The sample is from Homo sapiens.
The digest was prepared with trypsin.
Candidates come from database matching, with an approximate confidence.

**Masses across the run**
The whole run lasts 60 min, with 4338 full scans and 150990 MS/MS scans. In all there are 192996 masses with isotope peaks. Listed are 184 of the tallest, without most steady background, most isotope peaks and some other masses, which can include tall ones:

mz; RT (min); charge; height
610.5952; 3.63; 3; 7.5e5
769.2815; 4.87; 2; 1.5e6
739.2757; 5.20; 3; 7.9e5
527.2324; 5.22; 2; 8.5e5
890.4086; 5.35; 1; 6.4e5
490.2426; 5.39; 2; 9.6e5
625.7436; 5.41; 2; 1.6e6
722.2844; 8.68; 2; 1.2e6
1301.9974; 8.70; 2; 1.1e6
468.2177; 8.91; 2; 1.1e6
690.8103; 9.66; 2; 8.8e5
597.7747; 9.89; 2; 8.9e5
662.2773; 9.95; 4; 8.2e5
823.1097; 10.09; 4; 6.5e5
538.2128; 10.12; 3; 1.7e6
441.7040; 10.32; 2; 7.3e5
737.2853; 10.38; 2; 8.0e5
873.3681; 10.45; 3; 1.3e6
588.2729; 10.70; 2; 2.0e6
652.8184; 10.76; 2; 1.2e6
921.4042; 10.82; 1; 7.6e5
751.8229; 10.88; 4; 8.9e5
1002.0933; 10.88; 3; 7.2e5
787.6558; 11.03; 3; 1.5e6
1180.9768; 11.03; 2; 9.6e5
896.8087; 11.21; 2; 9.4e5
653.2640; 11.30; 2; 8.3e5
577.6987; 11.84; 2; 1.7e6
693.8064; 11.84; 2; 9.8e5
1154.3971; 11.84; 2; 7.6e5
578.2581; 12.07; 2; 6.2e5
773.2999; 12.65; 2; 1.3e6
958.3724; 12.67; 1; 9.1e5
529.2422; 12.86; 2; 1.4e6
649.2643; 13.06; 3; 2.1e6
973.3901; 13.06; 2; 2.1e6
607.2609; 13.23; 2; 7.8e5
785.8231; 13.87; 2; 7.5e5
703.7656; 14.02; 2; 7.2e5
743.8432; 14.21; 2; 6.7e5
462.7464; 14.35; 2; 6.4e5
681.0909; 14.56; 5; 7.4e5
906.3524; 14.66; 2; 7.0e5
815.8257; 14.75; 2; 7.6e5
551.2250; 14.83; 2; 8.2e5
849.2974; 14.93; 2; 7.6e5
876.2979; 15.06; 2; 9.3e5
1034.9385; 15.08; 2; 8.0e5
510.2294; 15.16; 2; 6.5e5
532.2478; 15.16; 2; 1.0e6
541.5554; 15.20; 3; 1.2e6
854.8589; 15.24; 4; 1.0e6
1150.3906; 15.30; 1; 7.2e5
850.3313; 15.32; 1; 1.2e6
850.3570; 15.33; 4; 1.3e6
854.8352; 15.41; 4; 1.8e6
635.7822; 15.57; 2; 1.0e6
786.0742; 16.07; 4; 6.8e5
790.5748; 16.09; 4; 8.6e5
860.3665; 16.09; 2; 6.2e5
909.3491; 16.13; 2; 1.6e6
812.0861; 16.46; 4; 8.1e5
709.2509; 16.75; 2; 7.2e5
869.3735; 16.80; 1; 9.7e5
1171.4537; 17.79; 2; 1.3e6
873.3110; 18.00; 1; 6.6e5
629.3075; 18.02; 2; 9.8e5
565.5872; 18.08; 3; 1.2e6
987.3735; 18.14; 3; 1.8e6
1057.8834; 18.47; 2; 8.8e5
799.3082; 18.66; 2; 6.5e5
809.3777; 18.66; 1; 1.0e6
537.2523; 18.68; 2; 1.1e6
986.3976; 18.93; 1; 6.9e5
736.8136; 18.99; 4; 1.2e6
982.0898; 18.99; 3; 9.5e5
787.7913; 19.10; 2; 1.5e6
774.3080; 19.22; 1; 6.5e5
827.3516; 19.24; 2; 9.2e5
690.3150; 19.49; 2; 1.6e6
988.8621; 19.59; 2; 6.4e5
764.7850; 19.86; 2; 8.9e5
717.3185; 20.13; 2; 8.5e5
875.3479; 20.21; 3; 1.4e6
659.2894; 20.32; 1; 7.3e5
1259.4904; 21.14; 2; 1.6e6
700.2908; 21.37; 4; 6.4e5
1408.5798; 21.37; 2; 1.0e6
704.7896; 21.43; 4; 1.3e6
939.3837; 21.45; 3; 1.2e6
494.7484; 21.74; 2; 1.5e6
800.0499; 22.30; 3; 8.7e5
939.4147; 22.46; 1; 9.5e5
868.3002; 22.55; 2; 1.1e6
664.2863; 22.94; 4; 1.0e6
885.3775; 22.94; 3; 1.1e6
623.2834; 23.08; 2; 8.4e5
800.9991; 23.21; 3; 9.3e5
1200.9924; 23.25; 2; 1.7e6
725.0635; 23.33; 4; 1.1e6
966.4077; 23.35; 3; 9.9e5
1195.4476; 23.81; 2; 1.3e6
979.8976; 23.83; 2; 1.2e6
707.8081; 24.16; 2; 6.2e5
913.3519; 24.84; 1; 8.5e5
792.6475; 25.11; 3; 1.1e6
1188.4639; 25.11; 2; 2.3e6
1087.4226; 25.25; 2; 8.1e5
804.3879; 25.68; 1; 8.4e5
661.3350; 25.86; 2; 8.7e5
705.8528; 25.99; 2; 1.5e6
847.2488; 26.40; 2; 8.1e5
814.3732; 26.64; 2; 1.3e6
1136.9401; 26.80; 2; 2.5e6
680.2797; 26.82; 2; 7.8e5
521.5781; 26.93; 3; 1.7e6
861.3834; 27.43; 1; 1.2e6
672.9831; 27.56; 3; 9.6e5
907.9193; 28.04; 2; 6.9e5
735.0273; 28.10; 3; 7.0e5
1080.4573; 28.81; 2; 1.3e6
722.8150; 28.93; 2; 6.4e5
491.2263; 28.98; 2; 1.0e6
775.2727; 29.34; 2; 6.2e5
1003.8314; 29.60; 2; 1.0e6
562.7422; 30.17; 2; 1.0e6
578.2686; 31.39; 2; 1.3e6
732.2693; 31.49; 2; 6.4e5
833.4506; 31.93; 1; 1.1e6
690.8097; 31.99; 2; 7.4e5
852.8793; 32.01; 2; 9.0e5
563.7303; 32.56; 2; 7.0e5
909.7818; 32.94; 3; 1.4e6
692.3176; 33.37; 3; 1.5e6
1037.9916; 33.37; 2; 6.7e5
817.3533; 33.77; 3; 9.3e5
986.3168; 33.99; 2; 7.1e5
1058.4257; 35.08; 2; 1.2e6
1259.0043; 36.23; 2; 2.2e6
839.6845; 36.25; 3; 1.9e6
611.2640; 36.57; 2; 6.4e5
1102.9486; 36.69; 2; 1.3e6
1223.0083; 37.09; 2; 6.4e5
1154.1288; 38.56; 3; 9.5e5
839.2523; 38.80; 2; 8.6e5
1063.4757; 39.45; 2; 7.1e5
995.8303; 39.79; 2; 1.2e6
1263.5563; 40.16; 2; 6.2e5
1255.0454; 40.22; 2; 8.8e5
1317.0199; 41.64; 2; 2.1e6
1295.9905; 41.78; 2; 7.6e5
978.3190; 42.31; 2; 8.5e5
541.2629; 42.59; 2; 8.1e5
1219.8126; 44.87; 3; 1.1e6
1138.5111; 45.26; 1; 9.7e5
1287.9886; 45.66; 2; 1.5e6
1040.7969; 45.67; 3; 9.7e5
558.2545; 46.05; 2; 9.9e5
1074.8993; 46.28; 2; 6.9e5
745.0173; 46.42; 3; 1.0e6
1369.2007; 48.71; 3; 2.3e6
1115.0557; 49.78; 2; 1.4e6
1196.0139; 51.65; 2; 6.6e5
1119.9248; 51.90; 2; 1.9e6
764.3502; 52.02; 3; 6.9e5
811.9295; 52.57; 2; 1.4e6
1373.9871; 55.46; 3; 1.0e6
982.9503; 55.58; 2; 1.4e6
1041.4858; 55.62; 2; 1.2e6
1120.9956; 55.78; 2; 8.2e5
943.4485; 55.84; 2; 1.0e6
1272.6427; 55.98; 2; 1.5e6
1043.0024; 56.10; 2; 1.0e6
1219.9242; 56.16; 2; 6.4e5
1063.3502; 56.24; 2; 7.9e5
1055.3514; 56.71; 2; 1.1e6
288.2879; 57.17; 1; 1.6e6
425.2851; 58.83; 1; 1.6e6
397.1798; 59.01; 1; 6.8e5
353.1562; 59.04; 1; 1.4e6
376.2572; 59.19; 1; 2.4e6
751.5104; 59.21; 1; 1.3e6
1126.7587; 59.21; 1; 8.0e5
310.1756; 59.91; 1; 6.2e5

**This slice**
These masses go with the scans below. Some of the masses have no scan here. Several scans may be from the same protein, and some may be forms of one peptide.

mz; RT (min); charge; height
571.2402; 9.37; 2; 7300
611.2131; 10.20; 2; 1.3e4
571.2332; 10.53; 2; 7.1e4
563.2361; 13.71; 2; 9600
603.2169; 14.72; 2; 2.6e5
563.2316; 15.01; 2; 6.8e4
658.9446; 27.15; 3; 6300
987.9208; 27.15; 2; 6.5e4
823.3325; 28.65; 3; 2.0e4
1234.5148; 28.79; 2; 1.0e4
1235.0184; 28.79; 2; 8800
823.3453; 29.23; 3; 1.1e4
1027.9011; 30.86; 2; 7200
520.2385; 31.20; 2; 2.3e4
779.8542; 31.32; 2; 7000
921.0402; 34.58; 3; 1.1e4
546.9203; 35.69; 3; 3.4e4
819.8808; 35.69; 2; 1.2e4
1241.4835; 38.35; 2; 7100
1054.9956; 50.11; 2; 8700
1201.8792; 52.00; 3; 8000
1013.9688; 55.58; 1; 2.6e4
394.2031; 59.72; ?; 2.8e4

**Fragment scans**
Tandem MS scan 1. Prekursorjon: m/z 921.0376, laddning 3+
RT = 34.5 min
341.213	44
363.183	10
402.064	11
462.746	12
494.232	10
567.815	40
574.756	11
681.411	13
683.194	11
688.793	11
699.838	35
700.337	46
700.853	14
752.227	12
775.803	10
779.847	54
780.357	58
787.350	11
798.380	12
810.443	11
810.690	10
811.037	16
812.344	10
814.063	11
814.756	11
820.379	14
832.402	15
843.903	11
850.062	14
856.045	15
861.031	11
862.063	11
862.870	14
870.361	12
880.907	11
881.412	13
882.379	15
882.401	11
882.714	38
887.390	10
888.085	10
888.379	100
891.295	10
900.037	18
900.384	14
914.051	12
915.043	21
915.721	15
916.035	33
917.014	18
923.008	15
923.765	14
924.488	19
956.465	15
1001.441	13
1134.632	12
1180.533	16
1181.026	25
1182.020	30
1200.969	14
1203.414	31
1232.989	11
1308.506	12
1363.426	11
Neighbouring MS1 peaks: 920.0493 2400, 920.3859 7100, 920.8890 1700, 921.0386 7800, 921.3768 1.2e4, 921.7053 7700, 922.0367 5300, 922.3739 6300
Best match: M(+15.99)SS(+79.97)PPSS(+79.97)PQKC(+57.02)PS(+79.97)PINEHNGLIK
Match probability: 50%
Runners-up: M(+15.99)S(+79.97)SPPSS(+79.97)PQKC(+57.02)PS(+79.97)PINEHNGLIK, 15%; M(+15.99)SS(+79.97)PPS(+79.97)SPQKC(+57.02)PS(+79.97)PINEHNGLIK, 15%
Matched peaks (top candidate): 462.746 [y8^2], 494.232 [internal-INEH], 567.815 [y10^2], 681.411 [y6], 699.838 [y12^2], 700.337 [y12^2 13C], 752.227 [b7-H3PO4], 779.847 [y13^2], 787.350 [y20^3], 810.443 [y7], 843.903 [y14^2], 888.379 [prec-H3PO4^3], 915.043 [prec-H2O^3], 924.488 [y8], 956.465 [y16^2], 1134.632 [y10], 1180.533 [y20^2], 1181.026 [y20^2 13C], 1203.414 [b10], 1363.426 [b11]

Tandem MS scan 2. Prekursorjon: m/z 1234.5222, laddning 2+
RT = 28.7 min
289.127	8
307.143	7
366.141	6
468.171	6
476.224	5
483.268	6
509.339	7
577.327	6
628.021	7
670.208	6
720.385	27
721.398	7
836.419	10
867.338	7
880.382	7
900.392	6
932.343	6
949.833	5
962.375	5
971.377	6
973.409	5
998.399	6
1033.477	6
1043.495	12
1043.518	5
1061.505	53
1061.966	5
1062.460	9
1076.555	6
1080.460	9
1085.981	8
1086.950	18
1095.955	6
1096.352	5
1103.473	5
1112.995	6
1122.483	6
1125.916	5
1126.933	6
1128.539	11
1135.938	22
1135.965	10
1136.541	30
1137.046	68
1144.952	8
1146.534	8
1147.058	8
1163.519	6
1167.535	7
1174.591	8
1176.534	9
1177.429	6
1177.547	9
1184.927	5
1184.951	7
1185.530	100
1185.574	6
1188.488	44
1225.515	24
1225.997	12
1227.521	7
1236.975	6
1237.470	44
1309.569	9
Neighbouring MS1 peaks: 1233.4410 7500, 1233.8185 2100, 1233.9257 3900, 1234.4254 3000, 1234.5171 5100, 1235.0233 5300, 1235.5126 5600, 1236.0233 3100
Best match: LSGRS(+79.97)C(+57.02)S(+79.97)EEKIPEDGSLNTTK
Match probability: 40%
Runners-up: LS(+79.97)GRSC(+57.02)S(+79.97)EEKIPEDGSLNTTK, 35%; LS(+79.97)GRS(+79.97)C(+57.02)SEEKIPEDGSLNTTK, 15%
Matched peaks (top candidate): 483.268 [b5-H3PO4], 720.385 [y7], 1043.495 [y10-H2O], 1061.505 [y10], 1061.966 [b19-H3PO4^2], 1062.460 [b19-H3PO4^2 13C], 1174.591 [y11], 1185.530 [prec-H3PO4^2], 1225.515 [prec-H2O^2], 1225.997 [prec-NH3^2], 1309.569 [b11-H3PO4]

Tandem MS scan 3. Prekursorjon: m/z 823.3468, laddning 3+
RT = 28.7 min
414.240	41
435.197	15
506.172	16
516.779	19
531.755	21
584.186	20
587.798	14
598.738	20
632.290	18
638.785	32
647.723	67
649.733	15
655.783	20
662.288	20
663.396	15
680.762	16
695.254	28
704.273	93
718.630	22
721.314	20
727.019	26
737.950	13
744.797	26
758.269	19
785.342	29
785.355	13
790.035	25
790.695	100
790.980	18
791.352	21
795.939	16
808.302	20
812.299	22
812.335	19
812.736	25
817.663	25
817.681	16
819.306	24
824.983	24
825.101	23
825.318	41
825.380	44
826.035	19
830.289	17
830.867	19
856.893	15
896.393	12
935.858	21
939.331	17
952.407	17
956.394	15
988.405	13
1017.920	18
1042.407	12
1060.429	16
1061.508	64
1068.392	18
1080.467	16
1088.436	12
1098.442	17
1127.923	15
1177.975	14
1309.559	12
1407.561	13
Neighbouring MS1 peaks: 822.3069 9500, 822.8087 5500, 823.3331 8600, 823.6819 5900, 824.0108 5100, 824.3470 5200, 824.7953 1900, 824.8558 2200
Best match: LSGRS(+79.97)C(+57.02)S(+79.97)EEKIPEDGSLNTTK
Match probability: 60%
Runners-up: LS(+79.97)GRSC(+57.02)S(+79.97)EEKIPEDGSLNTTK, 15%; LS(+79.97)GRS(+79.97)C(+57.02)SEEKIPEDGSLNTTK, 15%
Matched peaks (top candidate): 414.240 [b4], 587.798 [y11^2], 598.738 [b10-H3PO4^2], 647.723 [b10^2], 695.254 [b11-H2O^2], 704.273 [b11^2], 790.695 [prec-H3PO4^3], 808.302 [b13-H2O^2], 817.681 [prec-NH3^3], 939.331 [b8-H3PO4], 1060.429 [b18^2], 1061.508 [y10], 1068.392 [b9-H3PO4], 1177.975 [y20^2], 1309.559 [b11-H3PO4], 1407.561 [b11]

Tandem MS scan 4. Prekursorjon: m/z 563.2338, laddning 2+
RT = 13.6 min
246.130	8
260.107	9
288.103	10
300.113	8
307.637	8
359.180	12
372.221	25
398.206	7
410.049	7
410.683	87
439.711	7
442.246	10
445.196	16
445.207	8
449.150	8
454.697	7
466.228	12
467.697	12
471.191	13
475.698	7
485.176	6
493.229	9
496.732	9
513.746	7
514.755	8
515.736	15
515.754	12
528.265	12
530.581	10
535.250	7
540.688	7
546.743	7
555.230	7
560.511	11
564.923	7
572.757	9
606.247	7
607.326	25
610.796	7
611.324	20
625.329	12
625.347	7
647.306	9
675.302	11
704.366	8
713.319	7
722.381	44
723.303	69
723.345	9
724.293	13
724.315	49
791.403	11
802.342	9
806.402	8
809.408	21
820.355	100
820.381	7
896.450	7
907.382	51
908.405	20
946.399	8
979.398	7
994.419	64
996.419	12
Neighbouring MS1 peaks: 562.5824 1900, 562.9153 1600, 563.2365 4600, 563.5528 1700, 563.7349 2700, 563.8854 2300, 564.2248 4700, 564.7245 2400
Best match: MSSPPSS(+79.97)PQK
Match probability: 85%
Runners-up: MSSPPS(+79.97)SPQK, 15%
Matched peaks (top candidate): 288.103 [b3-H2O], 372.221 [y3], 410.683 [y7^2], 445.196 [y8-H2O^2], 528.265 [y5-H3PO4], 625.329 [y6-H3PO4], 722.381 [y7-H3PO4], 723.303 [y6], 802.342 [y7-H2O], 809.408 [y8-H3PO4], 820.355 [y7], 896.450 [y9-H3PO4], 907.382 [y8], 994.419 [y9]

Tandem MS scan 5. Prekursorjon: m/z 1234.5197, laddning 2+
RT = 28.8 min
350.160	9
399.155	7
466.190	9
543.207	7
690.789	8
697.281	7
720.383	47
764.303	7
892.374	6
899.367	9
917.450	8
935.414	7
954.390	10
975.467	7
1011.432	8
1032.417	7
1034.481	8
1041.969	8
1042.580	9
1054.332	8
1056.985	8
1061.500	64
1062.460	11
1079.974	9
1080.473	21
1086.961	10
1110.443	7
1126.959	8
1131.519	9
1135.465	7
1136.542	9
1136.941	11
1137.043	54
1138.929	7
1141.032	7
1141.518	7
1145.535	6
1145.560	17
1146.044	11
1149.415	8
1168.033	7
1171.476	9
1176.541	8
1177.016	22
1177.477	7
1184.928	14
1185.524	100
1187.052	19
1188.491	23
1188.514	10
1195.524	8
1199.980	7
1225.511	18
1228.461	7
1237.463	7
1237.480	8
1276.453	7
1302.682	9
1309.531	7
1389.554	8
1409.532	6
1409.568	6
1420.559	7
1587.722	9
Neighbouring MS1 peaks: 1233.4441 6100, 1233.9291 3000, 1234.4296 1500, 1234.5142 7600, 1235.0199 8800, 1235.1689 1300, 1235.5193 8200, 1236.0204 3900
Best match: LS(+79.97)GRS(+79.97)C(+57.02)SEEKIPEDGSLNTTK
Match probability: 25%
Runners-up: LS(+79.97)GRSC(+57.02)S(+79.97)EEKIPEDGSLNTTK, 15%; LSGRS(+79.97)C(+57.02)S(+79.97)EEKIPEDGSLNTTK, 15%
Matched peaks (top candidate): 720.383 [y7], 1011.432 [b18-H3PO4^2], 1056.985 [y18-H2O^2], 1061.500 [y10], 1185.524 [prec-H3PO4^2], 1225.511 [prec-H2O^2], 1276.453 [b10-H2O], 1302.682 [y12], 1389.554 [b11-H2O]

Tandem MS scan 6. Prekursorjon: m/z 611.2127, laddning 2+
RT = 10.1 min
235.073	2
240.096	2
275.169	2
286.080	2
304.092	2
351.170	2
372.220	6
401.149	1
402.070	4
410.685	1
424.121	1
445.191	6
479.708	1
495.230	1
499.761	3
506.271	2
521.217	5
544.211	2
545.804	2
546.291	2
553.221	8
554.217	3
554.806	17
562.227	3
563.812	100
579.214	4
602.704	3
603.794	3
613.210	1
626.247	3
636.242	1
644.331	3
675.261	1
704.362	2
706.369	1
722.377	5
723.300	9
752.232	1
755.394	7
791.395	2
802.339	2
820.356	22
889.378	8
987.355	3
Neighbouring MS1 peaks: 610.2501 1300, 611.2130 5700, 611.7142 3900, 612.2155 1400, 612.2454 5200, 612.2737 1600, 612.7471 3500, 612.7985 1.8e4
Compared with scan 4, this peptide measures about 95.96 Da heavier. Recurring here: scan 4's y3, y6, y7 and y7^2.
Best match: M(+15.99)SS(+79.97)PPSS(+79.97)PQK
Match probability: 80%
Runners-up: M(+15.99)SS(+79.97)PPS(+79.97)SPQK, 20%
Matched peaks (top candidate): 235.073 [b2], 275.169 [y2], 304.092 [b3-H3PO4], 372.220 [y3], 401.149 [b4-H3PO4], 402.070 [b3], 410.685 [y7^2], 445.191 [y8-H3PO4^2], 521.217 [y4-H2O], 562.227 [prec-H3PO4^2], 579.214 [prec-CH4SO^2], 602.704 [prec-NH3^2], 626.247 [y5], 722.377 [y7-H3PO4], 723.300 [y6], 752.232 [b7-H3PO4], 802.339 [y7-H2O], 820.356 [y7], 889.378 [y8-H3PO4], 987.355 [y8]

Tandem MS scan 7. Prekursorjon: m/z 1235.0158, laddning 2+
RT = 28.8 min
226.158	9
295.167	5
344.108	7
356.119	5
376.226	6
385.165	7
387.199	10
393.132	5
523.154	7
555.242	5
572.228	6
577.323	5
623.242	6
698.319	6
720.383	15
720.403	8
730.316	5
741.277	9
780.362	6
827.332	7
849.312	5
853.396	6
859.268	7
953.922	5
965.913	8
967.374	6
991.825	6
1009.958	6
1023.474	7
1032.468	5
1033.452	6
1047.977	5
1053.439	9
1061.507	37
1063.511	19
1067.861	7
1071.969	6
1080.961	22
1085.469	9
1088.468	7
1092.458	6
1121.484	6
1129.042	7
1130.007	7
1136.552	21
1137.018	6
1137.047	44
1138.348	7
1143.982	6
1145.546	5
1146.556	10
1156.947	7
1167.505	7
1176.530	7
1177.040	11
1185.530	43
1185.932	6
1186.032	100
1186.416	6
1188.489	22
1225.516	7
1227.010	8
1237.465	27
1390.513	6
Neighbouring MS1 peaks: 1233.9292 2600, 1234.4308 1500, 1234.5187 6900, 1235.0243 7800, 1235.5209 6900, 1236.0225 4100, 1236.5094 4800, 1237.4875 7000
Best match: LS(+79.97)GRSC(+57.02)S(+79.97)EEKIPEDGSLNTTK as its M+1 isotope
Match probability: 30%
Runners-up: LSGRS(+79.97)C(+57.02)S(+79.97)EEKIPEDGSLNTTK as its M+1 isotope, 20%; LS(+79.97)GRS(+79.97)C(+57.02)SEEKIPEDGSLNTTK as its M+1 isotope, 5%
Matched peaks (top candidate): 720.383 [y7], 741.277 [b6], 1061.507 [y10], 1085.469 [y19-H2O^2], 1185.530 [prec-H3PO4^2], 1186.032 [prec-H3PO4^2 13C], 1225.516 [prec-H2O^2], 1390.513 [b11-NH3]

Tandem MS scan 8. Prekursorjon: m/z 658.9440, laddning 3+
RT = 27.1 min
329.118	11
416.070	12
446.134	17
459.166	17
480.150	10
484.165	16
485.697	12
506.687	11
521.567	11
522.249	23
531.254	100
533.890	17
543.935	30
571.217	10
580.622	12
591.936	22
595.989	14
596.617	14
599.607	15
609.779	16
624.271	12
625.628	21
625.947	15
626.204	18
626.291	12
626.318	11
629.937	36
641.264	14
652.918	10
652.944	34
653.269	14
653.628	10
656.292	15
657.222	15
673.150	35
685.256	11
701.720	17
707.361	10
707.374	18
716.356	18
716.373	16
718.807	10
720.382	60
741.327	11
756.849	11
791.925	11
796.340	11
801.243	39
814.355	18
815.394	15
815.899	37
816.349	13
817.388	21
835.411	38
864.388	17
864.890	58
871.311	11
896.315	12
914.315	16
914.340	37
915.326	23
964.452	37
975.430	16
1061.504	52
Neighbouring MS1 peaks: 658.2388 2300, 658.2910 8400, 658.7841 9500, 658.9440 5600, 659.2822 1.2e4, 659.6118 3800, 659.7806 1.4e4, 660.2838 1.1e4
Best match: SC(+57.02)S(+79.97)EEKIPEDGSLNTTK
Match probability: 95%
Matched peaks: 446.134 [b4-H3PO4], 522.249 [y10-H2O^2], 531.254 [y10^2], 626.291 [prec-H3PO4^3], 629.937 [y16^3], 652.944 [prec-H2O^3], 653.269 [prec-NH3^3], 673.150 [b5], 707.361 [y13-H2O^2], 716.373 [y13^2], 720.382 [y7], 801.243 [b6], 815.394 [y15-H3PO4^2], 816.349 [b7-H3PO4], 835.411 [y8], 864.388 [y15^2], 896.315 [b7-H2O], 964.452 [y9], 1061.504 [y10]

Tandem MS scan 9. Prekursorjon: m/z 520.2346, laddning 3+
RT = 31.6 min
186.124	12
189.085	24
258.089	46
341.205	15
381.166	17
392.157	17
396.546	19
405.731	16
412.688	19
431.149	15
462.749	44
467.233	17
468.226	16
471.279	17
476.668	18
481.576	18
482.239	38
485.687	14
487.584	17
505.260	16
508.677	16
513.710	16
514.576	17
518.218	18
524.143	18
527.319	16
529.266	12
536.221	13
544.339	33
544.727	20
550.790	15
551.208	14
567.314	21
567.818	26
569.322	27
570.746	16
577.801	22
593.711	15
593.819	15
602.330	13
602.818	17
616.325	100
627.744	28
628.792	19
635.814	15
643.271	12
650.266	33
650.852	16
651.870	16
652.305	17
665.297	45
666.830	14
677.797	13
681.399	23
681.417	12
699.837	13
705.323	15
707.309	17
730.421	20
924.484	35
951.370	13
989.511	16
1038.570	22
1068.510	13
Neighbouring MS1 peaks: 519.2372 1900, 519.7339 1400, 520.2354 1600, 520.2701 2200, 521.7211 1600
Best match: C(+57.02)PS(+79.97)PINEHNGLIK
Match probability: 99%
Matched peaks: 258.089 [b2], 341.205 [y6^2], 405.731 [y7^2], 462.749 [y8^2], 487.584 [prec-H3PO4^3], 527.319 [y5-NH3], 544.339 [y5], 544.727 [b10-H3PO4^2], 567.818 [y10^2], 593.711 [b10^2], 602.330 [y11-H3PO4^2], 650.266 [b11^2], 650.852 [y12-H3PO4^2], 681.399 [y6], 699.837 [y12^2], 705.323 [internal-PINEHN], 924.484 [y8]

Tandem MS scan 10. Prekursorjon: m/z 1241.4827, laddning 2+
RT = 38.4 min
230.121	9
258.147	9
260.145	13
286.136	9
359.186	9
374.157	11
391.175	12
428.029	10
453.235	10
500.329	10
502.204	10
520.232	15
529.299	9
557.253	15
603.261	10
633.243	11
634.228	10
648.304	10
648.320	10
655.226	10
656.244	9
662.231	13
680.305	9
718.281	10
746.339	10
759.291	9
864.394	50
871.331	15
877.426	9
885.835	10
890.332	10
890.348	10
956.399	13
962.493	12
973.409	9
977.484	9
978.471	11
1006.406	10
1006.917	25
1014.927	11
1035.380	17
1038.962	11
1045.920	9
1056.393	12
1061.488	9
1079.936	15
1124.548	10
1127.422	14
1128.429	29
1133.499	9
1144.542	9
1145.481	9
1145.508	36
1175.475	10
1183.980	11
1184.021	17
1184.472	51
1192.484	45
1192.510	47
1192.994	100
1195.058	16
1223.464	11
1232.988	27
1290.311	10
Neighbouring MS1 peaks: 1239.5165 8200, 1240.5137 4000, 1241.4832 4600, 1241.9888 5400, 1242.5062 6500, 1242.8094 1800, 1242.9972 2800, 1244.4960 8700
Best match: DLGSTEDGDGT(+79.97)DDFLTDKEDEK
Match probability: 99%
Matched peaks: 258.147 [a3], 286.136 [b3], 374.157 [y3-NH3], 391.175 [y3], 502.204 [y4-H2O], 520.232 [y4], 603.261 [b6], 648.320 [y5], 718.281 [b7], 759.291 [y12-H2O^2], 864.394 [y7], 890.332 [b9], 977.484 [y8], 1006.406 [y18-H3PO4^2], 1124.548 [y9], 1127.422 [y20^2], 1175.475 [y21-NH3^2], 1183.980 [y21^2], 1192.510 [prec-H3PO4^2], 1232.988 [prec-NH3^2]

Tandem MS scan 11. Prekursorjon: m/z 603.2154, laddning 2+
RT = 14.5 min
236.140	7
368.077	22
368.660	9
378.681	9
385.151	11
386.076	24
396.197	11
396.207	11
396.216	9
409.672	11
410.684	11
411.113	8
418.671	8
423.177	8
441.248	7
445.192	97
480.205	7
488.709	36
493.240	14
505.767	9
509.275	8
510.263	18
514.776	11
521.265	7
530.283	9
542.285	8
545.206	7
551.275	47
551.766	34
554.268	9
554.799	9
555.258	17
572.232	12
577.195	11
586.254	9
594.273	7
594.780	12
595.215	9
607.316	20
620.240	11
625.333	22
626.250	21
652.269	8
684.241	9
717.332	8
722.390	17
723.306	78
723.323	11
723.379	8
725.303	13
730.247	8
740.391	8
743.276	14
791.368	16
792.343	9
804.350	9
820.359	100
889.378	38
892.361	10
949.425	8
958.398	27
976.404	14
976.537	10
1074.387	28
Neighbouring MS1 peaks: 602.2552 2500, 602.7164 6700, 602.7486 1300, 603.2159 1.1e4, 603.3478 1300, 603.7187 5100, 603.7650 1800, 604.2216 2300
Compared with scan 4, the neutral mass is about 79.96 Da heavier. Shared peaks include that scan's y6, y7 and y7^2. Moved by the same mass: scan 4's y9 to 1074.387.
Best match: MSS(+79.97)PPSS(+79.97)PQK
Match probability: 90%
Matched peaks: 385.151 [b4-H3PO4], 386.076 [b3], 410.684 [y7^2], 441.248 [y4-H3PO4], 445.192 [y8-H3PO4^2], 488.709 [y9-H3PO4^2], 625.333 [y6-H3PO4], 626.250 [y5], 723.306 [y6], 820.359 [y7], 889.378 [y8-H3PO4], 976.404 [y9-H3PO4], 1074.387 [y9]

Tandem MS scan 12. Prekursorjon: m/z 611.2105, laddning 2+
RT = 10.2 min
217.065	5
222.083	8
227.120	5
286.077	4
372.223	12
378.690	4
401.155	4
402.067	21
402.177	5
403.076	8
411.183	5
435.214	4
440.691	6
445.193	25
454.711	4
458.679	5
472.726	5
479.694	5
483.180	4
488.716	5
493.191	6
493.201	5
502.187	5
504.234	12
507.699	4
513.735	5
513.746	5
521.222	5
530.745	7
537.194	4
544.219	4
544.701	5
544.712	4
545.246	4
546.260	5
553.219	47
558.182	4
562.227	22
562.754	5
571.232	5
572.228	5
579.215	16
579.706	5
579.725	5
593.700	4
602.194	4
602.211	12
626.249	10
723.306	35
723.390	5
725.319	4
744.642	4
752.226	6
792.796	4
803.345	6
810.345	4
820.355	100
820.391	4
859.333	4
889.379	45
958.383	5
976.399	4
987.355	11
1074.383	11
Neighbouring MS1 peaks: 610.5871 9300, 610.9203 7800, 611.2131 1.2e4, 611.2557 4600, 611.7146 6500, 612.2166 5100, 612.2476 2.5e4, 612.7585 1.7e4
Relative to scan 11, the neutral mass is about 15.99 Da heavier. Recurring here: that scan's y5, y6, y7 and y9. Shifted by that mass: that scan's b3 to 402.067.
Best match: M(+15.99)SS(+79.97)PPSS(+79.97)PQK
Match probability: 85%
Runners-up: M(+15.99)SS(+79.97)PPS(+79.97)SPQK, 10%
Matched peaks (top candidate): 217.065 [b2-H2O], 372.223 [y3], 402.067 [b3], 445.193 [y8-H3PO4^2], 488.716 [y9-H3PO4^2], 562.227 [prec-H3PO4^2], 579.215 [prec-CH4SO^2], 602.211 [prec-H2O^2], 626.249 [y5], 723.306 [y6], 752.226 [b7-H3PO4], 820.355 [y7], 889.379 [y8-H3PO4], 976.399 [y9-H3PO4], 987.355 [y8], 1074.383 [y9]

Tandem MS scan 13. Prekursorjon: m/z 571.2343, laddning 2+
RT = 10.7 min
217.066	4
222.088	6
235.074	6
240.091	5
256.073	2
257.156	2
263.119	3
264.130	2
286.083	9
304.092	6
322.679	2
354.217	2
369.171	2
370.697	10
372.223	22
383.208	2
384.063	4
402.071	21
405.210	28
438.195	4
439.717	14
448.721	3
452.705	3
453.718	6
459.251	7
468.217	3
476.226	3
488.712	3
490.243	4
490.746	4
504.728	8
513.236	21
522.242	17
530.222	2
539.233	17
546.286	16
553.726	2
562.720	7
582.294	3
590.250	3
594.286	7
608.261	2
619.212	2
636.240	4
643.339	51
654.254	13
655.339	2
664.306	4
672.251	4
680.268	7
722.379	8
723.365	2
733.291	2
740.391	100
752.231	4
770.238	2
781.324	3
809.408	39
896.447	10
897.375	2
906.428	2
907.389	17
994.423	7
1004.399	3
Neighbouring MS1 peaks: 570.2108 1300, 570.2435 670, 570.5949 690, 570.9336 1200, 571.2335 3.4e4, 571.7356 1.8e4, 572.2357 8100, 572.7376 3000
Compared with scan 12, the neutral mass is about 79.95 Da lighter. Recurring here: that scan's b3 and y3. Moved by the same mass: that scan's y5 to 546.286, y6 to 643.339, y7 to 740.391, y8 to 907.389, y9 to 994.423.
Best match: M(+15.99)SS(+79.97)PPSSPQK
Match probability: 99%
Matched peaks: 217.066 [b2-H2O], 235.074 [b2], 304.092 [b3-H3PO4], 370.697 [y7^2], 372.223 [y3], 384.063 [b3-H2O], 402.071 [b3], 405.210 [y8-H3PO4^2], 448.721 [y9-H3PO4^2], 459.251 [y4], 488.712 [y9-H2O^2], 522.242 [prec-H3PO4^2], 539.233 [prec-CH4SO^2], 546.286 [y5], 562.720 [prec-NH3^2], 594.286 [internal-PPSSPQ], 619.212 [b6-CH4SO], 643.339 [y6], 722.379 [y7-H2O], 723.365 [y7-NH3], 740.391 [y7], 752.231 [b7-H2O], 770.238 [b7], 809.408 [y8-H3PO4], 896.447 [y9-H3PO4], 897.375 [b9-H3PO4], 907.389 [y8], 994.423 [y9]

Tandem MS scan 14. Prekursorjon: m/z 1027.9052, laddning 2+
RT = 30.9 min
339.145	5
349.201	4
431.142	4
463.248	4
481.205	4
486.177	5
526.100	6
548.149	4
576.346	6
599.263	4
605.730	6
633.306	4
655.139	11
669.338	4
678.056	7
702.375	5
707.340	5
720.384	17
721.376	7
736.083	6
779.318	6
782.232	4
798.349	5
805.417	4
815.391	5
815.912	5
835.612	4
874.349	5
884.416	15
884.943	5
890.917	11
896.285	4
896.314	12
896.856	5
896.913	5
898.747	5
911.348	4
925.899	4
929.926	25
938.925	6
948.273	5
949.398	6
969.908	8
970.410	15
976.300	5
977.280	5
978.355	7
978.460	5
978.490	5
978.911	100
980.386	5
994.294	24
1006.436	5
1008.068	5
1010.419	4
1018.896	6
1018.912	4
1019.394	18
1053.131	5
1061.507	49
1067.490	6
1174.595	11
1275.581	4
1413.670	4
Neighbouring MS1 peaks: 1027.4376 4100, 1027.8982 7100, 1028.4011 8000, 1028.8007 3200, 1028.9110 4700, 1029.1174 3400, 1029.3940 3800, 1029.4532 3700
Best match: S(+79.97)C(+57.02)S(+79.97)EEKIPEDGSLNTTK
Match probability: 99%
Matched peaks: 463.248 [y4], 486.177 [internal-PEDGS], 526.100 [b4-H3PO4], 599.263 [internal-PEDGSL], 655.139 [b5-H3PO4], 702.375 [y7-H2O], 720.384 [y7], 815.391 [y15-H3PO4^2], 896.314 [b7-H3PO4], 978.911 [prec-H3PO4^2], 994.294 [b7], 1018.896 [prec-H2O^2], 1019.394 [prec-NH3^2], 1061.507 [y10], 1174.595 [y11]

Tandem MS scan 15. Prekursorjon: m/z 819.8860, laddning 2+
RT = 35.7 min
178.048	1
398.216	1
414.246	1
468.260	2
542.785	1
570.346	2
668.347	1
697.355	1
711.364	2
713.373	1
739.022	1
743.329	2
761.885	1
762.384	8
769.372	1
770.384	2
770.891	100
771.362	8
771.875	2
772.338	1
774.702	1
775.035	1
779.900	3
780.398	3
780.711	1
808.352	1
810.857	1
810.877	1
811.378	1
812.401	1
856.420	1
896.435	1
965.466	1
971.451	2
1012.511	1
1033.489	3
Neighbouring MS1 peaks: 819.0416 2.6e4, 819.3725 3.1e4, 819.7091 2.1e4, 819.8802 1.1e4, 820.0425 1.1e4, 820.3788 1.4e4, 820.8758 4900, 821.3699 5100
Best match: FSELEHLDRLS(+79.97)GR
Match probability: 99%
Matched peaks: 414.246 [y4-H3PO4], 468.260 [y8-H3PO4^2], 570.346 [y5-H3PO4], 697.355 [y12-H3PO4^2], 743.329 [b6], 770.891 [prec-H3PO4^2], 810.877 [prec-H2O^2], 811.378 [prec-NH3^2], 856.420 [b7], 896.435 [y7], 971.451 [b8], 1033.489 [y8]

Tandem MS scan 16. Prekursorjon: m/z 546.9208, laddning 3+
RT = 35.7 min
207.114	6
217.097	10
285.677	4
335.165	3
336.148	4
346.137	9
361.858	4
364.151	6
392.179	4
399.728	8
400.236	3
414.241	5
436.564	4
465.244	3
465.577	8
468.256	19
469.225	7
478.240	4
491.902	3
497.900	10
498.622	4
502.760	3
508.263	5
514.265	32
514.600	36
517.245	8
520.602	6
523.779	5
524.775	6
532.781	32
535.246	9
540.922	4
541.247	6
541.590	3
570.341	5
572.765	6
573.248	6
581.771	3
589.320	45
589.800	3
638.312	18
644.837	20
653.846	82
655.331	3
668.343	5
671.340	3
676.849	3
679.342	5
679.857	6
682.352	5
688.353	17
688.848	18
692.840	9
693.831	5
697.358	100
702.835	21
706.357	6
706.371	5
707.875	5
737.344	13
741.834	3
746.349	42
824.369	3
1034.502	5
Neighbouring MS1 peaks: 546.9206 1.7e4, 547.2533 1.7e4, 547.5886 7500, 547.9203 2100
Best match: FSELEHLDRLS(+79.97)GR
Match probability: 99%
Matched peaks: 207.114 [a2], 217.097 [b2-H2O], 285.677 [y5-H3PO4^2], 346.137 [b3-H2O], 364.151 [b3], 392.179 [y6^2], 399.728 [y7-H3PO4^2], 414.241 [y4-H3PO4], 468.256 [y8-H3PO4^2], 497.900 [y12^3], 514.265 [prec-H3PO4^3], 514.600 [prec-H3PO4^3 13C], 517.245 [y8^2], 532.781 [y9-H3PO4^2], 540.922 [prec-H2O^3], 541.247 [prec-NH3^3], 570.341 [y5-H3PO4], 572.765 [y9-H2O^2], 581.771 [y9^2], 589.320 [y10-H3PO4^2], 638.312 [y10^2], 653.846 [y11-H3PO4^2], 655.331 [b11-H3PO4^2], 693.831 [y11-H2O^2], 697.358 [y12-H3PO4^2], 702.835 [y11^2], 737.344 [y12-H2O^2], 746.349 [y12^2]

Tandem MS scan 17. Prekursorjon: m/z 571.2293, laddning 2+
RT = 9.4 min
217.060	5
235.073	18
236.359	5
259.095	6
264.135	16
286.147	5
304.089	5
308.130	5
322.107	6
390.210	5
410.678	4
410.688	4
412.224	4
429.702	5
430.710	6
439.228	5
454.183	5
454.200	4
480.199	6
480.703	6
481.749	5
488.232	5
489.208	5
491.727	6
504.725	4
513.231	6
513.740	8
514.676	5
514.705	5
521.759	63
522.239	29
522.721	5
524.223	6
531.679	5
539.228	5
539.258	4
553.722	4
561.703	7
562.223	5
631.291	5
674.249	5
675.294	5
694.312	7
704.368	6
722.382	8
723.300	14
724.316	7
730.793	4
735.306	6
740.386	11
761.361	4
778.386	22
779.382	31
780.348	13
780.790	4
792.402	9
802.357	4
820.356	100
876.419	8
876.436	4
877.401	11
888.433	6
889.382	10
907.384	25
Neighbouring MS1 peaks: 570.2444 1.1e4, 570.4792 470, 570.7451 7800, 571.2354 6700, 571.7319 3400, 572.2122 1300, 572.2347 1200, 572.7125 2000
Relative to scan 12, the neutral mass is about 79.96 Da lighter. Recurring here: that scan's y6 and y7. Moved by the same mass: scan 12's b3 to 322.107, y8 to 907.384.
Best match: M(+15.99)SSPPSS(+79.97)PQK
Match probability: 80%
Runners-up: M(+15.99)SSPPS(+79.97)SPQK, 10%
Matched peaks (top candidate): 217.060 [b2-H2O], 235.073 [b2], 322.107 [b3], 410.688 [y7^2], 454.200 [y8^2], 489.208 [y9-NH3^2], 522.239 [prec-H3PO4^2], 539.228 [y4], 562.223 [prec-H2O^2], 674.249 [internal-PPSS(+79.97)PQ], 722.382 [y7-H3PO4], 723.300 [y6], 802.357 [y7-H2O], 820.356 [y7], 889.382 [y8-H2O], 907.384 [y8]

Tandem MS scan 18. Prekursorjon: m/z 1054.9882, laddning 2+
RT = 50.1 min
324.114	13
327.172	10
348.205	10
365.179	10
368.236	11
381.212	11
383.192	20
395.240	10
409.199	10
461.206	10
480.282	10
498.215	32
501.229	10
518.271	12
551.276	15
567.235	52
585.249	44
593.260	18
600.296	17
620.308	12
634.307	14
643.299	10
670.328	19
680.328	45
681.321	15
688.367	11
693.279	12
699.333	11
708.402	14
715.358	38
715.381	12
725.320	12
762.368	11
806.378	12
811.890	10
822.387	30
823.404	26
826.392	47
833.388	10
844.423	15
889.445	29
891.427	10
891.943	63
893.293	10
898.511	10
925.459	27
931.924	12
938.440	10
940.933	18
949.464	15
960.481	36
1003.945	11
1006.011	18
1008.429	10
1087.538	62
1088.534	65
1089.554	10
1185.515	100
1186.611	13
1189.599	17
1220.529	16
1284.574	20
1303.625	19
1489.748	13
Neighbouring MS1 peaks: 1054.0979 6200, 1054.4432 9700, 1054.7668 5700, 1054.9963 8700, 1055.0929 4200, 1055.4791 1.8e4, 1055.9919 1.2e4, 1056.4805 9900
Best match: LDPTLS(+79.97)VDDLANSGQVGTAR
Match probability: 80%
Runners-up: LDPT(+79.97)LSVDDLANSGQVGTAR, 10%
Matched peaks (top candidate): 643.299 [y13-H2O^2], 688.367 [y7], 693.279 [internal-PTLS(+79.97)VD], 708.402 [b7-H3PO4], 806.378 [b7], 823.404 [b8-H3PO4], 833.388 [y16-NH3^2], 889.445 [y9], 891.943 [y18-H3PO4^2], 931.924 [y18-H2O^2], 938.440 [b9-H3PO4], 940.933 [y18^2], 949.464 [y19-H3PO4^2], 960.481 [y10], 1006.011 [prec-H3PO4^2], 1220.529 [b11], 1303.625 [y13]

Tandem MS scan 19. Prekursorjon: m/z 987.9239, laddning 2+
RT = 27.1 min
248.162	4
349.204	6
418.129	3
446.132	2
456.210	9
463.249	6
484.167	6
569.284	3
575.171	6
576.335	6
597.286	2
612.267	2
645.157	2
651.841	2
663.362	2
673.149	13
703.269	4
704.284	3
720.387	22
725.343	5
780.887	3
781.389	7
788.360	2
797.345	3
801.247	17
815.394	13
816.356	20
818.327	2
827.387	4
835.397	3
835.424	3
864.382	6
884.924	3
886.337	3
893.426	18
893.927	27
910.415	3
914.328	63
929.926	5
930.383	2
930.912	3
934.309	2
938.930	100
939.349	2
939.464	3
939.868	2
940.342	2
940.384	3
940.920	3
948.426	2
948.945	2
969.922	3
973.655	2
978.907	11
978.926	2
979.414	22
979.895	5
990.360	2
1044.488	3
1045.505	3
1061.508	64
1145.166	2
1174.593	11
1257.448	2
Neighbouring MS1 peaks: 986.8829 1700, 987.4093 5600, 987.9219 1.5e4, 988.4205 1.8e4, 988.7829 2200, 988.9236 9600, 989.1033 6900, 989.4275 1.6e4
The same neutral mass as scan 8, at another charge and at about the same time. Shared peaks include scan 8's b5, b6, y7, y8, y10 and y15^2.
Best match: SC(+57.02)S(+79.97)EEKIPEDGSLNTTK
Match probability: 90%
Runners-up: S(+79.97)C(+57.02)SEEKIPEDGSLNTTK, 10%
Matched peaks (top candidate): 248.162 [y2], 349.204 [y3], 446.132 [b4-H3PO4], 463.249 [y4], 575.171 [b5-H3PO4], 576.335 [y5], 645.157 [a5], 651.841 [y12^2], 663.362 [y6], 673.149 [b5], 703.269 [b6-H3PO4], 720.387 [y7], 780.887 [y14^2], 801.247 [b6], 815.394 [y15-H3PO4^2], 816.356 [b7-H3PO4], 835.424 [y8], 864.382 [y15^2], 886.337 [a7], 914.328 [b7], 938.930 [prec-H3PO4^2], 978.907 [prec-H2O^2], 979.414 [prec-NH3^2], 1044.488 [y10-NH3], 1061.508 [y10], 1174.593 [y11]

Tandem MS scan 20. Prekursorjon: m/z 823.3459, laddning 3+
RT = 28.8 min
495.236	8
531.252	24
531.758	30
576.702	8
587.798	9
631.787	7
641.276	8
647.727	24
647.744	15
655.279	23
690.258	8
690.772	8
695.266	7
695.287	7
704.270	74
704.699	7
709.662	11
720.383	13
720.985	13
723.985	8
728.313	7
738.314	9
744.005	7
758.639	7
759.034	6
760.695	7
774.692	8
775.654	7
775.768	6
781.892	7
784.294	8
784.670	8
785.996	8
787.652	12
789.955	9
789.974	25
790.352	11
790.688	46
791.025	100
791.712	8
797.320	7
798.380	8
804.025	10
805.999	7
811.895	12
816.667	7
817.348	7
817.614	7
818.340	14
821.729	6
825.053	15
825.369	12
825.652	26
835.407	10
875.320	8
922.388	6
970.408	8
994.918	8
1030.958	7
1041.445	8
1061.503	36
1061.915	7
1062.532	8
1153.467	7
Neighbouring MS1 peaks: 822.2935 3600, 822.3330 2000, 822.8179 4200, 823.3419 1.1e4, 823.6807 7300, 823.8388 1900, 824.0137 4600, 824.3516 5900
Best match: LS(+79.97)GRS(+79.97)C(+57.02)SEEKIPEDGSLNTTK
Match probability: 20%
Runners-up: LS(+79.97)GRSC(+57.02)S(+79.97)EEKIPEDGSLNTTK, 20%; LSGRS(+79.97)C(+57.02)S(+79.97)EEKIPEDGSLNTTK, 15%
Matched peaks (top candidate): 531.252 [y10^2], 531.758 [y10^2 13C], 587.798 [y11^2], 647.727 [b10^2], 655.279 [b11-H3PO4^2], 695.266 [b11-H2O^2], 704.270 [b11^2], 720.383 [y7], 790.688 [prec-H3PO4^3], 791.025 [prec-H3PO4^3 13C], 817.348 [prec-H2O^3], 835.407 [y8], 1061.503 [y10]

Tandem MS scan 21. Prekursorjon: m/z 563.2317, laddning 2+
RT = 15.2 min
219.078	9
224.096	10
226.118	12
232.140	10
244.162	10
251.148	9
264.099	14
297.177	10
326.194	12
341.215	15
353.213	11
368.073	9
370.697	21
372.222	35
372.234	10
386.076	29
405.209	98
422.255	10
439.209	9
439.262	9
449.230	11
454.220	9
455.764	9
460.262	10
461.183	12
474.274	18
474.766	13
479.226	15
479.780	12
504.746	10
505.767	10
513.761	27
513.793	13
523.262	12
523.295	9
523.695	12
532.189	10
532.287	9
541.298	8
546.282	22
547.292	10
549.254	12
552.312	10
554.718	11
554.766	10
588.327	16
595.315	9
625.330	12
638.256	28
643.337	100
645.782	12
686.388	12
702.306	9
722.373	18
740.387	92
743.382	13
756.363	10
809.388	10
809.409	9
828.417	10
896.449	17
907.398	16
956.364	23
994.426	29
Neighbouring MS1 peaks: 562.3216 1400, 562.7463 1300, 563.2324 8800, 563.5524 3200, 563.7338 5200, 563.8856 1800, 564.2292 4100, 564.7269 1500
Same precursor as scan 4, but 2 min later. A modification may sit on another residue here, which would move the fragments between the two sites. Shared peaks include that scan's y3, y8 and y9.
Best match: MSS(+79.97)PPSSPQK
Match probability: 99%
Matched peaks: 219.078 [b2], 226.118 [internal-PQ], 370.697 [y7^2], 372.222 [y3], 386.076 [b3], 405.209 [y8-H3PO4^2], 546.282 [y5], 554.718 [prec-NH3^2], 625.330 [y6-H2O], 643.337 [y6], 722.373 [y7-H2O], 740.387 [y7], 809.409 [y8-H3PO4], 896.449 [y9-H3PO4], 907.398 [y8], 994.426 [y9]

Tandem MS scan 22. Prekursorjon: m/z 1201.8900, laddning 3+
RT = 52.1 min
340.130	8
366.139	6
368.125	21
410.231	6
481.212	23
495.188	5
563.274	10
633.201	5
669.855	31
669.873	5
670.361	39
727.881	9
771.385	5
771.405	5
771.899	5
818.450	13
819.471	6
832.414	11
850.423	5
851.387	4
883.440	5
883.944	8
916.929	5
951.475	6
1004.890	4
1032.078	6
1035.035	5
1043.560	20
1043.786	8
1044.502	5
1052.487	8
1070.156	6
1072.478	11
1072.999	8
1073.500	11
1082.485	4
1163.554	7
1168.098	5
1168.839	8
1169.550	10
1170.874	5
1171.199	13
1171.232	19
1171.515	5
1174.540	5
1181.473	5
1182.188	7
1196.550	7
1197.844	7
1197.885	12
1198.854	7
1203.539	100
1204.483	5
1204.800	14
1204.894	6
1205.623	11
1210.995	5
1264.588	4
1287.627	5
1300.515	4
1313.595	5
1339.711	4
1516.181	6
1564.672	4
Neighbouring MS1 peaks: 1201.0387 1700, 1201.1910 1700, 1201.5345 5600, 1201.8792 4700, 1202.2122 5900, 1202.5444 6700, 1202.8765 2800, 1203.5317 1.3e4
Best match: none found

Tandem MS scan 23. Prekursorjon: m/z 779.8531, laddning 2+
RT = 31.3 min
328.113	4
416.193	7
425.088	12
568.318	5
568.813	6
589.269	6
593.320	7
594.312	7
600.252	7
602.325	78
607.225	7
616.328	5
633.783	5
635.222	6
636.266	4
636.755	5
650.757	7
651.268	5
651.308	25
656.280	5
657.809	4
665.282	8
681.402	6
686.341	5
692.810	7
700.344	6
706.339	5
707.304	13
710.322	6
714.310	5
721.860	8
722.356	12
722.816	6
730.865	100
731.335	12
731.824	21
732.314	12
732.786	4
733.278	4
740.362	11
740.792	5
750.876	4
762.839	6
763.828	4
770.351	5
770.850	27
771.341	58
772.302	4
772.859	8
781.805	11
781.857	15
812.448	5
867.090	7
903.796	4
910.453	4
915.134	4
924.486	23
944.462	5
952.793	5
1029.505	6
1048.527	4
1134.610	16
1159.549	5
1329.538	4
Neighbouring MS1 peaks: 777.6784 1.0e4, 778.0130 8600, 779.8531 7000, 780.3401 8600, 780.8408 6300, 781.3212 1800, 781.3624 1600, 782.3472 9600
Best match: C(+57.02)PS(+79.97)PINEHNGLIK
Match probability: 90%
Matched peaks: 425.088 [b3], 602.325 [y11-H3PO4^2], 607.225 [a5], 635.222 [b5], 651.308 [y11^2], 657.809 [b12-H3PO4^2], 681.402 [y6], 730.865 [prec-H3PO4^2], 770.850 [prec-H2O^2], 771.341 [prec-NH3^2], 924.486 [y8], 1134.610 [y10]

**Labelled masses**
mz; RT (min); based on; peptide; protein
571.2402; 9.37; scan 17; M(+15.99)SSPPSS(+79.97)PQK (site uncertain); FNDC3A
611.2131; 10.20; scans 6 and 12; M(+15.99)SS(+79.97)PPSS(+79.97)PQK (site uncertain); FNDC3A
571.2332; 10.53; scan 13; M(+15.99)SS(+79.97)PPSSPQK; FNDC3A
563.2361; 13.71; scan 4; MSSPPSS(+79.97)PQK (site uncertain); FNDC3A
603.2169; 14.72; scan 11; MSS(+79.97)PPSS(+79.97)PQK; FNDC3A
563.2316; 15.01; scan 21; MSS(+79.97)PPSSPQK; FNDC3A
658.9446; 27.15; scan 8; SC(+57.02)S(+79.97)EEKIPEDGSLNTTK; TGFBR2
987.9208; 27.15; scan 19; SC(+57.02)S(+79.97)EEKIPEDGSLNTTK (site uncertain); TGFBR2
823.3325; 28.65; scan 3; LSGRS(+79.97)C(+57.02)S(+79.97)EEKIPEDGSLNTTK (site uncertain); TGFBR2
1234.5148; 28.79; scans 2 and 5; LSGRS(+79.97)C(+57.02)S(+79.97)EEKIPEDGSLNTTK (site uncertain); TGFBR2
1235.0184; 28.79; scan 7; LS(+79.97)GRSC(+57.02)S(+79.97)EEKIPEDGSLNTTK as its M+1 isotope (only a guess); TGFBR2, if the peptide is right
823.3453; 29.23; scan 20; LS(+79.97)GRS(+79.97)C(+57.02)SEEKIPEDGSLNTTK (only a guess); TGFBR2, if the peptide is right
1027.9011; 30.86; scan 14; S(+79.97)C(+57.02)S(+79.97)EEKIPEDGSLNTTK; TGFBR2
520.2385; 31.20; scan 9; C(+57.02)PS(+79.97)PINEHNGLIK; FNDC3A
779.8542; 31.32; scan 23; C(+57.02)PS(+79.97)PINEHNGLIK; FNDC3A
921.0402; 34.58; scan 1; M(+15.99)SS(+79.97)PPSS(+79.97)PQKC(+57.02)PS(+79.97)PINEHNGLIK (only a guess); FNDC3A, if the peptide is right
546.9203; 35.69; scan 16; FSELEHLDRLS(+79.97)GR; TGFBR2
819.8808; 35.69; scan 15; FSELEHLDRLS(+79.97)GR; TGFBR2
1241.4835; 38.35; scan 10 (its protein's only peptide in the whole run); DLGSTEDGDGT(+79.97)DDFLTDKEDEK; SURF2 (rests on one peptide)
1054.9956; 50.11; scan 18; LDPTLS(+79.97)VDDLANSGQVGTAR (site uncertain); TGFBR2
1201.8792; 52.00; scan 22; unlabelled; -
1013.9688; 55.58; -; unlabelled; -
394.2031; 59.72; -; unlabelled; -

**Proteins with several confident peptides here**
- Scans 2, 3, 8, 14, 15, 16, 18 and 19: 4 peptides of TGF-beta receptor type-2 (TGFBR2, P37173). These scans cover residues 404-423 and 538-567 of its 567 residues. Scans 5, 7 and 20 may belong here too.
- Scans 4, 6, 9, 11, 12, 13, 17, 21 and 23: 2 peptides of Fibronectin type-III domain-containing protein 3A (FNDC3A, Q9Y2H6). These scans cover residues 201-223 of its 1198 residues. Scan 1 may belong here too.